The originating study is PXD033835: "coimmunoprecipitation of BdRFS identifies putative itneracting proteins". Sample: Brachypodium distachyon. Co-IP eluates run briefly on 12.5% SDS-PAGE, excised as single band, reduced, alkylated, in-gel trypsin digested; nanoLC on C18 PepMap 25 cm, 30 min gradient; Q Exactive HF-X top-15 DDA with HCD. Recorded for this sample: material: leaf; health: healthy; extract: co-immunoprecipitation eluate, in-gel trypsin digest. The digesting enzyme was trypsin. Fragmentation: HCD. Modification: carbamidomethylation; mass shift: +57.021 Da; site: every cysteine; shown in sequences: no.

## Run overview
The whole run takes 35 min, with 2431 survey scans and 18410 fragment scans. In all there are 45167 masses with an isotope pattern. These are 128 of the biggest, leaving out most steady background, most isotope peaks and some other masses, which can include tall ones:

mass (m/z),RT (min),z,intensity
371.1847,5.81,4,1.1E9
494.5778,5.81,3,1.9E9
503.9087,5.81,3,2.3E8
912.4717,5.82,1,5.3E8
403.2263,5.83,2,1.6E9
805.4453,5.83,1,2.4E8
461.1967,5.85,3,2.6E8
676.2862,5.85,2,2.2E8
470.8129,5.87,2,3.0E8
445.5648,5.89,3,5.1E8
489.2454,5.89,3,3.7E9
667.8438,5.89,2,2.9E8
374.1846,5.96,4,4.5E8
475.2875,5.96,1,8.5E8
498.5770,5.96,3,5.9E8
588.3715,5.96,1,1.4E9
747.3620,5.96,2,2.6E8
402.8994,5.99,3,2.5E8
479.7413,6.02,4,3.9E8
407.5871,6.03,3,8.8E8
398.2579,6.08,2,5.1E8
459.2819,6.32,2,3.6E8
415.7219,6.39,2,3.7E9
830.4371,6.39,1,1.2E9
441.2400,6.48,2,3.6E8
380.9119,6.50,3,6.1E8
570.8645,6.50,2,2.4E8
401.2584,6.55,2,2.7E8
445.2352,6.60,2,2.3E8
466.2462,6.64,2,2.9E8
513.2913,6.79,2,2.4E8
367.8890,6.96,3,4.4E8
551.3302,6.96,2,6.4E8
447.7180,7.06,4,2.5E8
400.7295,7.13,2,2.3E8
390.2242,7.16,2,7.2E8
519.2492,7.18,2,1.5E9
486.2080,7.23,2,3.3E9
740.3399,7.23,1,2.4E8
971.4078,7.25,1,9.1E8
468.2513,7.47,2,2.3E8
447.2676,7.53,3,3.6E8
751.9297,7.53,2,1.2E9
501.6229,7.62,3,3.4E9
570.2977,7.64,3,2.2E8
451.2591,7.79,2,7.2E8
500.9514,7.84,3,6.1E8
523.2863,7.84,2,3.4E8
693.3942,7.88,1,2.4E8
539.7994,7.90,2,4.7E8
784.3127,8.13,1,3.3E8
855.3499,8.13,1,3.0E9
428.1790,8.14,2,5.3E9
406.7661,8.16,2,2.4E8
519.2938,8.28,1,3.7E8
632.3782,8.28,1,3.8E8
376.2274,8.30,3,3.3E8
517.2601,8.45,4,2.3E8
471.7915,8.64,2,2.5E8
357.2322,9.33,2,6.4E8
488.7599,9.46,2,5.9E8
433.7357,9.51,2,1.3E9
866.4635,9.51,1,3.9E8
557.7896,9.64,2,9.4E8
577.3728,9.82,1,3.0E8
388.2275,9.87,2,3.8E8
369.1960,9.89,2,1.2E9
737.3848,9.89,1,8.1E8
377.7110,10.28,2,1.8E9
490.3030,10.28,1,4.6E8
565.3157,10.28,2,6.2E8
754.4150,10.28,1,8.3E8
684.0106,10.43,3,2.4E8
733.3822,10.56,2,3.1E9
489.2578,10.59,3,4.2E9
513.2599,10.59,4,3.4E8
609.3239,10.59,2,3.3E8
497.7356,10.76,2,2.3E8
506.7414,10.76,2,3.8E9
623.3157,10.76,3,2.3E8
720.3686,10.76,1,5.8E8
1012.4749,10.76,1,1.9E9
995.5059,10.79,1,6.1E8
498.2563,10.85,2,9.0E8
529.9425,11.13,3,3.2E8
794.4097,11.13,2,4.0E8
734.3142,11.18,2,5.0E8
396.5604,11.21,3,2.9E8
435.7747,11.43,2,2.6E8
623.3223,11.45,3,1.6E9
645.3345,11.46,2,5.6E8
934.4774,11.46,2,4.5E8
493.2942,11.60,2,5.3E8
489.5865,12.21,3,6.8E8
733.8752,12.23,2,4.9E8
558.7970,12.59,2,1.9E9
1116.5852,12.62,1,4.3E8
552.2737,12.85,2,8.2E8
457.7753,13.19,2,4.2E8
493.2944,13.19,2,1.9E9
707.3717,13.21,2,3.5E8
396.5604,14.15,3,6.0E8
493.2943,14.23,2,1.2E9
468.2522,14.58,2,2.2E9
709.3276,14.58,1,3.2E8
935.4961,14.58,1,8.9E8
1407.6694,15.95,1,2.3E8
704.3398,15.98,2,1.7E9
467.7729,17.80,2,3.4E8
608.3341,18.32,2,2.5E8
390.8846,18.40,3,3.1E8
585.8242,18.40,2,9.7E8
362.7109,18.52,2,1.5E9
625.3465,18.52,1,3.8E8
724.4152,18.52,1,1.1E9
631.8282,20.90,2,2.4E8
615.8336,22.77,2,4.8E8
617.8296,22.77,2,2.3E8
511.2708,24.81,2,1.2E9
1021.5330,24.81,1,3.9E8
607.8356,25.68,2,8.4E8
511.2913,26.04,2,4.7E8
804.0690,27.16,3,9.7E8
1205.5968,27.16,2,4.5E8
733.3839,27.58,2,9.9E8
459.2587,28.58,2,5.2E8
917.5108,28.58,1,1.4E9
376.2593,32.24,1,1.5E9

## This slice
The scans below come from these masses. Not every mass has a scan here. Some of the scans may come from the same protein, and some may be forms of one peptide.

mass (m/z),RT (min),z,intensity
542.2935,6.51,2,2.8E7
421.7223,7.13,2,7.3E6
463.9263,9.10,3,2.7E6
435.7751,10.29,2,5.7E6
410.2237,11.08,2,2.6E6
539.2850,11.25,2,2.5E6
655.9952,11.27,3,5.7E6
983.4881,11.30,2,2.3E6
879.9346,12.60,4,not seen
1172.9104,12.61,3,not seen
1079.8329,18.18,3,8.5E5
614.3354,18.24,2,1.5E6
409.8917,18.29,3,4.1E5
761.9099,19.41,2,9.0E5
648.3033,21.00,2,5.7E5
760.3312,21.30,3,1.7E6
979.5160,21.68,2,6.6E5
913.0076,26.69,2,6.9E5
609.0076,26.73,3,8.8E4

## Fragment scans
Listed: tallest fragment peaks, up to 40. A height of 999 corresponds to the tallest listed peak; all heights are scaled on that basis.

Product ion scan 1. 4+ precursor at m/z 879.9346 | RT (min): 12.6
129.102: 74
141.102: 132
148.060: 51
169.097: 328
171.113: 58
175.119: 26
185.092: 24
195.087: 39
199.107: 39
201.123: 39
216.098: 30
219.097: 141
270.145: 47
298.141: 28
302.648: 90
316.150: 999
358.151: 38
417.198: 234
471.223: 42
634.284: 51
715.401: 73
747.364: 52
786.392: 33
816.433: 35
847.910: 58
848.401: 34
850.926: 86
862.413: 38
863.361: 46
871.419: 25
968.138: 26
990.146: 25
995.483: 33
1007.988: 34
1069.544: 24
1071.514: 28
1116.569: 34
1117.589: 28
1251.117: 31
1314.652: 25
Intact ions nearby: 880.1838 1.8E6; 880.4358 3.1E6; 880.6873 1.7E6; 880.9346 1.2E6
Leading candidate: LGVSETKPQESSAKEEPTDAGKETETTAVVTPAE [0.90]
Fragment annotation: 316.15 y3, 169.10 PA internal, 417.20 y4, 219.10 y2, 141.10 PA-CO internal, 850.93 b16++, 715.40 b7, 171.11 b2, 148.06 y1, 270.15 TPA internal, 199.11 PT internal, 201.12 VT internal, 786.39 b15++, 1071.51 b21++, 298.14 y3-H2O, 968.14 b28+++, 1314.65 b13, 1069.54 b10

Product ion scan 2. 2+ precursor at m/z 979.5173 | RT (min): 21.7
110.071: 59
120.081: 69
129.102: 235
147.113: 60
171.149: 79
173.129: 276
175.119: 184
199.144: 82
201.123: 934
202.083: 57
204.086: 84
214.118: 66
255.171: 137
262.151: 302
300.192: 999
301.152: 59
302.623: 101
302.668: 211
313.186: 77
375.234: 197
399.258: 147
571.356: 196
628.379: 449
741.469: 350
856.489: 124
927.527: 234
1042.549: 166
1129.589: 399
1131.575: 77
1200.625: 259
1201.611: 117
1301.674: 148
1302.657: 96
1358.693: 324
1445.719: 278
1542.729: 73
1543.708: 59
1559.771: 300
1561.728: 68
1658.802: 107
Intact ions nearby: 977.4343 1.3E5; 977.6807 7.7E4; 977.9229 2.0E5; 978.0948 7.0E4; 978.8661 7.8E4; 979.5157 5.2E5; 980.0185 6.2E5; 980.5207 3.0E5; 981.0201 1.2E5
Leading candidate: SLVVNSGTASDADLGPVISR [0.99]
Fragment annotation: 300.19 b3, 201.12 b2, 628.38 y6, 1129.59 y11, 741.47 y7, 1358.69 y14, 262.15 y2, 1559.77 y16, 1445.72 y15, 173.13 a2, 1200.63 y12, 927.53 y9, 375.23 y3, 571.36 y5, 175.12 y1, 1042.55 y10, 1301.67 y13, 399.26 b4, 856.49 y8, 199.14 VV internal, 171.15 VV-CO internal, 313.19 VVN internal, 1542.73 y16-NH3, 214.12 VN internal, 301.15 VNS internal, 202.08 NS internal

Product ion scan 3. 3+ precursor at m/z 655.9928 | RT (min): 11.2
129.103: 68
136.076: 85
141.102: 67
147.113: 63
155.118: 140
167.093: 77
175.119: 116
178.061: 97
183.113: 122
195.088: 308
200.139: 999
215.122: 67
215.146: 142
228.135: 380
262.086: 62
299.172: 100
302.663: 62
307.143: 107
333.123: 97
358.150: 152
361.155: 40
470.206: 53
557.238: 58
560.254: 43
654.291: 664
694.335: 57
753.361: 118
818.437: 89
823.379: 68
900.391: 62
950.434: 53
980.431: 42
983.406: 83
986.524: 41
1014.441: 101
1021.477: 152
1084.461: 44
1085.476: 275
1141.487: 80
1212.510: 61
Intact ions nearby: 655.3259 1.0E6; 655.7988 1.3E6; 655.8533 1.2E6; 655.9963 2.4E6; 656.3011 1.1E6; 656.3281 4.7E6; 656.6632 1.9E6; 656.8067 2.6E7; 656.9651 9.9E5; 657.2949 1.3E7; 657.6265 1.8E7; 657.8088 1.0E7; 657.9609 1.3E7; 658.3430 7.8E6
Leading candidate: ANEHVDVTNPATQEVVSR [0.60]
Fragment annotation: 175.12 y1, 818.44 y7, 980.43 b9, 986.52 y9
Apparently also in the isolation window: NIANM(ox)VPSYCK (2+), giving 147.11 y1, 228.14 b2, 299.17 b3, 307.14 y2, 470.21 y3, 557.24 y4, 654.29 y5, 753.36 y6, 900.39 y7, 1014.44 y8, 1085.48 y9

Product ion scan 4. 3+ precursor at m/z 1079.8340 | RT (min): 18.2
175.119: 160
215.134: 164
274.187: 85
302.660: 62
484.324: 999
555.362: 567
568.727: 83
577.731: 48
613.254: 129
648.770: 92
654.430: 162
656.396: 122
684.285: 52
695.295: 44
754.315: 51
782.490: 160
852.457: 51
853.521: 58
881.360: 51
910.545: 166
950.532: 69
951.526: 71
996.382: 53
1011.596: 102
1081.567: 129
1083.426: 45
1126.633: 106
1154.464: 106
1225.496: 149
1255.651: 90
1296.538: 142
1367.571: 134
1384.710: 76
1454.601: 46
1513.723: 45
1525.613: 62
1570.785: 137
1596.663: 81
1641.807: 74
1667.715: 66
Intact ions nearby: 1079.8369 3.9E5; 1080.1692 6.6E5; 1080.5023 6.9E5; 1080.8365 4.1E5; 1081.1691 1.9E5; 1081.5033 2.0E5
Leading candidate: HVAEEEGEDSAAAASAAAGEEEDTGAQVAPIVR [0.99]
Fragment annotation: 484.32 y4, 555.36 y5, 910.55 y9, 654.43 y6, 782.49 y7, 175.12 y1, 1225.50 b12, 1296.54 b13, 1570.79 y15, 1367.57 b14, 613.25 b12++, 1126.63 y11, 1154.46 b11, 1011.60 y10, 648.77 b13++, 1255.65 y12, 274.19 y2, 568.73 b11-H2O++, 1596.66 b17, 1384.71 y13, 1641.81 y16, 1667.72 b18, 1525.61 b16, 853.52 y8, 996.38 b9, 684.29 b14++, 881.36 b8, 754.32 b16-H2O++, 577.73 b11++, 1454.60 b15, 1513.72 y14, 1083.43 b10, 695.30 b6

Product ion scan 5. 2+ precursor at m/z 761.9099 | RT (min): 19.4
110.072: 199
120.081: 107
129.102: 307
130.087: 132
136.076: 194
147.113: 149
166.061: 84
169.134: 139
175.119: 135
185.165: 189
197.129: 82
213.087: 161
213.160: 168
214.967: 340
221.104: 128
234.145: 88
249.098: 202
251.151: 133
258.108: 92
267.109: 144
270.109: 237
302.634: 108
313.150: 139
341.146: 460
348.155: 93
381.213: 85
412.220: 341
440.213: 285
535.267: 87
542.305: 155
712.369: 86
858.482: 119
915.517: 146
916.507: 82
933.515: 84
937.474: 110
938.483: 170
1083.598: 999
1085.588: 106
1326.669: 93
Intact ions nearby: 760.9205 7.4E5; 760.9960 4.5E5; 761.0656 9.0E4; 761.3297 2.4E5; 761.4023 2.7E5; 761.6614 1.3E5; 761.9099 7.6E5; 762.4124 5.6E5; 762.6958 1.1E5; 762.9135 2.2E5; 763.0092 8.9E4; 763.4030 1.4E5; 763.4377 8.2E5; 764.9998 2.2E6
Leading candidate: VPDGAPAGPILVCTR [0.99]
Fragment annotation: 1083.60 y10, 341.15 PDGA internal, 412.22 a5, 440.21 b5, 270.11 PDG internal, 542.31 y10++, 915.52 y8, 169.13 a2, 175.12 y1, 858.48 y7, 1326.67 y13, 535.27 y4, 712.37 y14++, 197.13 b2

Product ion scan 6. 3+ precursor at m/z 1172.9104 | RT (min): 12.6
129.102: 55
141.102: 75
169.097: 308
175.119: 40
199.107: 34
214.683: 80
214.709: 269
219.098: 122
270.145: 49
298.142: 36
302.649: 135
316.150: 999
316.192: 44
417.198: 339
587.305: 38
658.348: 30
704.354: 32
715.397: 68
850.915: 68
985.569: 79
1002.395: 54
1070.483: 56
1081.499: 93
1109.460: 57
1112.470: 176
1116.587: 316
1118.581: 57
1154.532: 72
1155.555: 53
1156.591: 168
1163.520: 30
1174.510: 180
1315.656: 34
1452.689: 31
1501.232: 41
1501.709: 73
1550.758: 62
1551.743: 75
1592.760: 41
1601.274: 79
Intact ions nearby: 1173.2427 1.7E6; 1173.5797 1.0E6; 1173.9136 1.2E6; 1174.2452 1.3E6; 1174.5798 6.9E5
The same neutral mass as scan 1, at another charge and at about the same time. Recurring here: scan 1's b7, b16++, y2, y3 and y4.
Leading candidate: LGVSETKPQESSAKEEPTDAGKETETTAVVTPAE [0.60]
Fragment annotation: 316.15 y3, 417.20 y4, 169.10 PA internal, 1156.59 b11, 219.10 y2, 1601.27 b31++, 141.10 PA-CO internal, 715.40 b7, 850.92 b16++, 1550.76 b30++, 270.15 TPA internal, 1501.23 b29++, 1592.76 b31-NH3++, 587.31 b6, 298.14 y3-H2O, 199.11 PT internal

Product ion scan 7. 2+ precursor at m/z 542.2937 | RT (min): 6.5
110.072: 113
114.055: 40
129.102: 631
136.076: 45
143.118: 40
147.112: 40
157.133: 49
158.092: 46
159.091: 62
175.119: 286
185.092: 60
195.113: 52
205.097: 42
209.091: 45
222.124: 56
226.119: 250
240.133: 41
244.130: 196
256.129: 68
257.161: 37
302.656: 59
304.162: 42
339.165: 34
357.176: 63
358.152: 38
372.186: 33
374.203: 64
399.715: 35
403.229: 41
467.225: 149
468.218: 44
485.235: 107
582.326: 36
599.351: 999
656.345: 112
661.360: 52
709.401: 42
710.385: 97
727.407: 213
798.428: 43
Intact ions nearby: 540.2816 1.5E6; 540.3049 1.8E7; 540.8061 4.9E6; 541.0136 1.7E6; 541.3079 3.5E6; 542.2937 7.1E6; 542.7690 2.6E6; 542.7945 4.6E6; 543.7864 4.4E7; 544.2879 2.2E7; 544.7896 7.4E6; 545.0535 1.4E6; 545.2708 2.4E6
Leading candidate: (ac)-ADKQPVVER [0.99]
Fragment annotation: 599.35 y5, 175.12 y1, 226.12 QP internal, 727.41 y6, 244.13 DK internal, 467.23 b4-H2O, 485.24 b4, 710.39 y6-NH3, 357.18 b3, 158.09 y1-NH3, 304.16 y2, 709.40 y6-H2O, 403.23 y3, 114.06 b1, 257.16 KQ internal, 582.33 y5-NH3, 339.17 b3-H2O, 372.19 DKQ internal

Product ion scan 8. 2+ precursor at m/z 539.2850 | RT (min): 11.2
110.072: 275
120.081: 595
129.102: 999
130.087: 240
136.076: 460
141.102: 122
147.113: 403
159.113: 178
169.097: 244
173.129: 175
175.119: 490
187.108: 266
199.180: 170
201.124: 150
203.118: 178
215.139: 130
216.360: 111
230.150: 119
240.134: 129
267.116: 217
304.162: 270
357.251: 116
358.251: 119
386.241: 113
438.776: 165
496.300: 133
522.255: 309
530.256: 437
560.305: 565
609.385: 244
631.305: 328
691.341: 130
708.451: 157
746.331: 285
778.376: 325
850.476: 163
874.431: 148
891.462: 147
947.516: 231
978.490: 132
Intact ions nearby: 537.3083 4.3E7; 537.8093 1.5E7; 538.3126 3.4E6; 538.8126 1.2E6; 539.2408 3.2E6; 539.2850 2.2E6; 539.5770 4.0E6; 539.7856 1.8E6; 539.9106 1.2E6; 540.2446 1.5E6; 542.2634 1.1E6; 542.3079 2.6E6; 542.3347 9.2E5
Leading candidate: VSLSMPTSQK [0.99]
Fragment annotation: 129.10 y1-H2O, 560.31 y5, 147.11 y1, 778.38 y7, 187.11 b2, 169.10 b2-H2O, 130.09 y1-NH3, 159.11 a2, 874.43 y8-NH3, 891.46 y8, 978.49 y9, 691.34 y6

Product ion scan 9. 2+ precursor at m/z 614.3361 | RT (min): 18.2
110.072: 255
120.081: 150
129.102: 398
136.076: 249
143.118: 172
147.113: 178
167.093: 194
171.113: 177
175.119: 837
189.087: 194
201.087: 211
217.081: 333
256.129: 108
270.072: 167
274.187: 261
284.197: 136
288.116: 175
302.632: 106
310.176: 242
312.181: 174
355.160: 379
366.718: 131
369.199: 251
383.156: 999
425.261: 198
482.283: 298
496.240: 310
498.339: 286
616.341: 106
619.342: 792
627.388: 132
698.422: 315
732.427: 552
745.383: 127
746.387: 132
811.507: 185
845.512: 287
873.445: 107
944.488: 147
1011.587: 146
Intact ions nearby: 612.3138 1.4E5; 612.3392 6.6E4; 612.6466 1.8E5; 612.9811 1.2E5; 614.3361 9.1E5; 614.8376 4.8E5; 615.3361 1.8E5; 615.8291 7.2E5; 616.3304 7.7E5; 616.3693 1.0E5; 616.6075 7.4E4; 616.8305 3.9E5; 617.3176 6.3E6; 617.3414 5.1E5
Leading candidate: SEAELAEPIIR [0.99]
Fragment annotation: 175.12 y1, 217.08 b2, 698.42 y6, 498.34 y4, 189.09 a2, 811.51 y7, 288.12 b3, 1011.59 y9, 627.39 y5

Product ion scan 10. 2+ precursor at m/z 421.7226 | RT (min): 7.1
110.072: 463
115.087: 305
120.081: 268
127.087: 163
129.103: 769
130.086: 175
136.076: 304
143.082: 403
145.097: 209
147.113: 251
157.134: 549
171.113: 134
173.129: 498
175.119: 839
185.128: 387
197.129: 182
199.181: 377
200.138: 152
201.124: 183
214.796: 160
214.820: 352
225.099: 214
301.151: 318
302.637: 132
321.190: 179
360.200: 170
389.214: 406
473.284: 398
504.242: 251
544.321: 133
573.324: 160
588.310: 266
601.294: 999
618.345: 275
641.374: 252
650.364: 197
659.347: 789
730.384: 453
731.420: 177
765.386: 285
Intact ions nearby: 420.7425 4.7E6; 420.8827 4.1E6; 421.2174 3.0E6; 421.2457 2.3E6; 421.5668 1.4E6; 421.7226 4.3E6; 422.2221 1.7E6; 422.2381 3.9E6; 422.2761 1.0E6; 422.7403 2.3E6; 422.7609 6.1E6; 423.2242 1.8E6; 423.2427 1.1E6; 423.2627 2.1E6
Leading candidate: AAVPDVDR [0.99]
Fragment annotation: 601.29 y5, 175.12 y1, 389.21 y3, 143.08 b2, 301.15 y5++, 115.09 a2, 504.24 y4, 321.19 b4-H2O

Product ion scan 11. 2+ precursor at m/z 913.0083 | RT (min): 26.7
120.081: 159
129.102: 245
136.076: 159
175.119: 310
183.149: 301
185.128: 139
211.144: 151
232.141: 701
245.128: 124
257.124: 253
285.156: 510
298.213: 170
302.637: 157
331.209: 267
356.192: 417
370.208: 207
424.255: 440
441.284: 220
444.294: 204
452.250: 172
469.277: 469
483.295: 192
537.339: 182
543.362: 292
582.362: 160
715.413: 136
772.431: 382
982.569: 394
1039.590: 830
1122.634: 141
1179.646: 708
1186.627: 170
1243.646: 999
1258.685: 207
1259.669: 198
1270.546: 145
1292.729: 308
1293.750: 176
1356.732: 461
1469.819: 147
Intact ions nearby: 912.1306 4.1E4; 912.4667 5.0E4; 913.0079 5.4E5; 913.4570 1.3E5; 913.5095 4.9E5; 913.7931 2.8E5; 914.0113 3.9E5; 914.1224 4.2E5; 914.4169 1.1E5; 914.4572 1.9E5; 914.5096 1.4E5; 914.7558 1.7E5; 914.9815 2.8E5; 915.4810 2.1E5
Leading candidate: VGQALLGM(ox)GPLGGDVLVGR [0.99]
Fragment annotation: 1243.65 y13, 1039.59 y11, 1179.65 y13-CH4SO, 232.14 y2, 285.16 b3, 469.28 b5, 1356.73 y14, 356.19 b4, 982.57 y10, 772.43 y8, 175.12 y1, 1292.73 y14-CH4SO, 183.15 PL-CO internal, 543.36 y5, 331.21 y3, 257.12 GQA internal, 129.10 a2, 441.28 a5, 370.21 GQAL internal, 444.29 y4, 452.25 b5-NH3, 298.21 ALL internal, 1186.63 y12, 582.36 b6, 211.14 PL internal, 1469.82 y15, 1122.63 y12-CH4SO, 185.13 AL internal, 715.41 y7

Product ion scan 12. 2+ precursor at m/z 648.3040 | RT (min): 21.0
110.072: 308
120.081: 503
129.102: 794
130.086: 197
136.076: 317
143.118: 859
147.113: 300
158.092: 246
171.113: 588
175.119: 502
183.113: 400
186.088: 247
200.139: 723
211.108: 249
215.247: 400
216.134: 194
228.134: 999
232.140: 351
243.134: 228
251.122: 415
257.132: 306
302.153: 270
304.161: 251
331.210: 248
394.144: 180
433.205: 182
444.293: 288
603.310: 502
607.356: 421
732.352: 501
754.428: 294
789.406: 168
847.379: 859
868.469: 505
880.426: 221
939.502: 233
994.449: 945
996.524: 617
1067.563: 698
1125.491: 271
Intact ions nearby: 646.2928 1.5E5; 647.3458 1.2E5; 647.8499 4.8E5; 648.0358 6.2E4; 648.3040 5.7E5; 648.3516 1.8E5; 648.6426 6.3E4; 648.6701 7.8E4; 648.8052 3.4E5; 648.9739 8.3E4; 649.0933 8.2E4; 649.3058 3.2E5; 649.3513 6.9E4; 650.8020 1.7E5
Leading candidate: GLMFDEGIEER [0.99]
Fragment annotation: 994.45 y8, 143.12 a2, 847.38 y7, 171.11 b2, 120.08 imm. F, 603.31 y5, 175.12 y1, 732.35 y6, 1125.49 y9, 302.15 b3, 304.16 y2, 158.09 y1-NH3, 433.21 y3, 394.14 MFD internal

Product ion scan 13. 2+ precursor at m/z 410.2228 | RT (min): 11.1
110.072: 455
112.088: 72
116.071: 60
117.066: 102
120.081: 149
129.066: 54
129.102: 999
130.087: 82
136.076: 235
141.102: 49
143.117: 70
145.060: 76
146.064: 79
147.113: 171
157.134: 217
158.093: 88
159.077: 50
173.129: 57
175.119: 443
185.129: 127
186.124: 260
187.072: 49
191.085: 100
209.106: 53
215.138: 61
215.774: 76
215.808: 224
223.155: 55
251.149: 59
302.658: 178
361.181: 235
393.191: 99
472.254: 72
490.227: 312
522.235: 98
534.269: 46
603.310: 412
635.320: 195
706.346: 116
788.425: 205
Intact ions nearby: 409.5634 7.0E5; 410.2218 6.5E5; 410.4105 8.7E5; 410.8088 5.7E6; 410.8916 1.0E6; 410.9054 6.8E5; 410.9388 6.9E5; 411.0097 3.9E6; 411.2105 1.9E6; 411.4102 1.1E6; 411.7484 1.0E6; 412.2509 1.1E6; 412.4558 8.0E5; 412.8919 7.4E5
Leading candidate: LALESMR [0.90]
Fragment annotation: 175.12 y1, 157.13 a2, 635.32 y5, 185.13 b2, 393.19 y3, 522.24 y4, 158.09 y1-NH3, 112.09 imm. R-NH3

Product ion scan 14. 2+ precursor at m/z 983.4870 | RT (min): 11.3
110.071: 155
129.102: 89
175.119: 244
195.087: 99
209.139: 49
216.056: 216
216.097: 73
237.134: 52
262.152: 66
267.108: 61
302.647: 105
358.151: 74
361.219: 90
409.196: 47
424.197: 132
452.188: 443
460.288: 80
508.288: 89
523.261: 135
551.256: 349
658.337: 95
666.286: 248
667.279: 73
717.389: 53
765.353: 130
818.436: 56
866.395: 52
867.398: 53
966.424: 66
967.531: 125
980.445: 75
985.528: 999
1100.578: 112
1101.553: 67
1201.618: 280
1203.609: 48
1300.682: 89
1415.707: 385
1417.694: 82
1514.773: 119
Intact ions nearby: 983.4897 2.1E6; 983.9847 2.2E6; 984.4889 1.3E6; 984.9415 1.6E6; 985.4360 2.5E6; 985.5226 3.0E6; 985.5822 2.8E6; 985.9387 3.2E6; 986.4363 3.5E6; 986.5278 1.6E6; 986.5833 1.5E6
Leading candidate: ANEHVDVTNPATQEVVSR [0.99]
Fragment annotation: 452.19 b4, 1415.71 y13, 551.26 b5, 1201.62 y11, 666.29 b6, 175.12 y1, 110.07 imm. H, 523.26 a5, 424.20 a4, 765.35 b7, 1514.77 y14, 1100.58 y10, 361.22 y3, 1300.68 y12, 460.29 y4, 980.45 b9, 216.10 TN internal, 262.15 y2, 267.11 EH internal, 818.44 y7, 867.40 b8 isotope, 717.39 y6, 866.40 b8, 237.13 HV internal, 209.14 HV-CO internal

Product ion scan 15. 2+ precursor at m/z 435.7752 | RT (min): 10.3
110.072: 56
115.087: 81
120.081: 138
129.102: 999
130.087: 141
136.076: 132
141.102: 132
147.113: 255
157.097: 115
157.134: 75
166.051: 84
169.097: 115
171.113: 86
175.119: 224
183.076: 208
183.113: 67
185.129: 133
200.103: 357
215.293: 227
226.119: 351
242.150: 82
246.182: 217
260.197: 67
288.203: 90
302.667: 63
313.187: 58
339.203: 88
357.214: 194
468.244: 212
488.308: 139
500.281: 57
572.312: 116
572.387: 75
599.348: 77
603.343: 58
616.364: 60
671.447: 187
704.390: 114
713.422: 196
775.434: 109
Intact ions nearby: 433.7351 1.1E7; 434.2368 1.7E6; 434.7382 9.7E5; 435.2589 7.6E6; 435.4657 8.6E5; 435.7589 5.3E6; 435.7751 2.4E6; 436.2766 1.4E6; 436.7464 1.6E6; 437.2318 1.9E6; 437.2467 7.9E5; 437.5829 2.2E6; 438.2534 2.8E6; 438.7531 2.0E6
Leading candidate: AQVALQLK [0.80]
Fragment annotation: 129.10 y1-H2O, 200.10 b2, 147.11 y1, 183.08 b2-NH3, 671.45 y6, 130.09 y1-NH3, 260.20 y2, 313.19 ALQ internal

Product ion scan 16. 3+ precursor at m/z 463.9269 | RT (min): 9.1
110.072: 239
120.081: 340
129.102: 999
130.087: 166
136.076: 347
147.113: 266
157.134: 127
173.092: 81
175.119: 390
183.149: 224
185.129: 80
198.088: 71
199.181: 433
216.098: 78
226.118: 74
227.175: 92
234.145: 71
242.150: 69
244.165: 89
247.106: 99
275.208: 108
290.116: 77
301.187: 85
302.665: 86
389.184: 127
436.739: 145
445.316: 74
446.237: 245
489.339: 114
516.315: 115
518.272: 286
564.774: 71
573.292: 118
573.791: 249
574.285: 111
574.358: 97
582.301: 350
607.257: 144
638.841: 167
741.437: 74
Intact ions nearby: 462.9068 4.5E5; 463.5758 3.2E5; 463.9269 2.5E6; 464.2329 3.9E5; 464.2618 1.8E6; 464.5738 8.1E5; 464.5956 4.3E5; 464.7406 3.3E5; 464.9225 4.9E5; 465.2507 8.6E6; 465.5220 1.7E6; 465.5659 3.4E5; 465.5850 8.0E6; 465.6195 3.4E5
Leading candidate: LLQYGEQNIRR [0.90]
Fragment annotation: 199.18 a2, 175.12 y1, 582.30 y9++, 136.08 imm. Y, 518.27 y8++, 573.79 y9-NH3++, 638.84 y10++, 436.74 y7++, 573.29 y9-H2O++, 227.18 b2

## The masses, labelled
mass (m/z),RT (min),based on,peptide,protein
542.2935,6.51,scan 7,(ac)-ADKQPVVER,RanBD1 domain-containing protein (I1HKE4)
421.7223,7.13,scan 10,AAVPDVDR,Glutathione S-transferase (I1HNH0)
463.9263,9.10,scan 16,LLQYGEQNIRR,26S proteasome non-ATPase regulatory subunit 2 homolog (I1HX57)
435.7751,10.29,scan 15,AQVALQLK (uncertain),"Glutathione S-transferase (I1HNH0), if the peptide is right"
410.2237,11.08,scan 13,LALESMR,26S proteasome non-ATPase regulatory subunit 2 homolog (I1HX57)
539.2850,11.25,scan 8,VSLSMPTSQK,methylmalonate-semialdehyde dehydrogenase (CoA acylating) (I1H2X6)
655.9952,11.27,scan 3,ANEHVDVTNPATQEVVSR (uncertain),"methylmalonate-semialdehyde dehydrogenase (CoA acylating) (I1H2X6), if the peptide is right"
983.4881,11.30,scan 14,ANEHVDVTNPATQEVVSR,methylmalonate-semialdehyde dehydrogenase (CoA acylating) (I1H2X6)
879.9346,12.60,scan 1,LGVSETKPQESSAKEEPTDAGKETETTAVVTPAE,RanBD1 domain-containing protein (I1HKE4)
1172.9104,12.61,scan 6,LGVSETKPQESSAKEEPTDAGKETETTAVVTPAE (uncertain),"RanBD1 domain-containing protein (I1HKE4), if the peptide is right"
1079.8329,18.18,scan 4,HVAEEEGEDSAAAASAAAGEEEDTGAQVAPIVR,RanBD1 domain-containing protein (I1HKE4)
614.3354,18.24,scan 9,SEAELAEPIIR,26S proteasome non-ATPase regulatory subunit 2 homolog (I1HX57)
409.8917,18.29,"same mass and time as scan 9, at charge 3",SEAELAEPIIR,26S proteasome non-ATPase regulatory subunit 2 homolog (I1HX57)
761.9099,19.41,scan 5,VPDGAPAGPILVCTR,Uncharacterized protein (I1I2E8)
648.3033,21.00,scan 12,GLMFDEGIEER,Uncharacterized protein (I1I2E8)
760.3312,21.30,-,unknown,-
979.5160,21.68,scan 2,SLVVNSGTASDADLGPVISR,methylmalonate-semialdehyde dehydrogenase (CoA acylating) (I1H2X6)
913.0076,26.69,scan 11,VGQALLGM(ox)GPLGGDVLVGR,Uncharacterized protein (I1I2E8)
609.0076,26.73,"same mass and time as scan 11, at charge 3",VGQALLGM(ox)GPLGGDVLVGR,Uncharacterized protein (I1I2E8)

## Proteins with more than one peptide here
- Scans 1, 4 and 7: 3 peptides of RanBD1 domain-containing protein (LOC100841939, I1HKE4). These scans cover residues 2-43 and 191-224 of its 224 residues. Scan 6 may belong here too.
- Scans 2, 8 and 14: 3 peptides of methylmalonate-semialdehyde dehydrogenase (CoA acylating) (LOC100822363, I1H2X6). These scans cover residues 53-70, 342-361 and 528-537 of its 537 residues. Scan 3 may belong here too.
- Scans 5, 11 and 12: 3 peptides of Uncharacterized protein (LOC100834027, I1I2E8). These scans cover residues 60-78, 82-96 and 246-256 of its 310 residues.
- Scans 9, 13 and 16: 3 peptides of 26S proteasome non-ATPase regulatory subunit 2 homolog (LOC100837709, I1HX57). These scans cover residues 72-78, 558-568 and 667-677 of its 898 residues.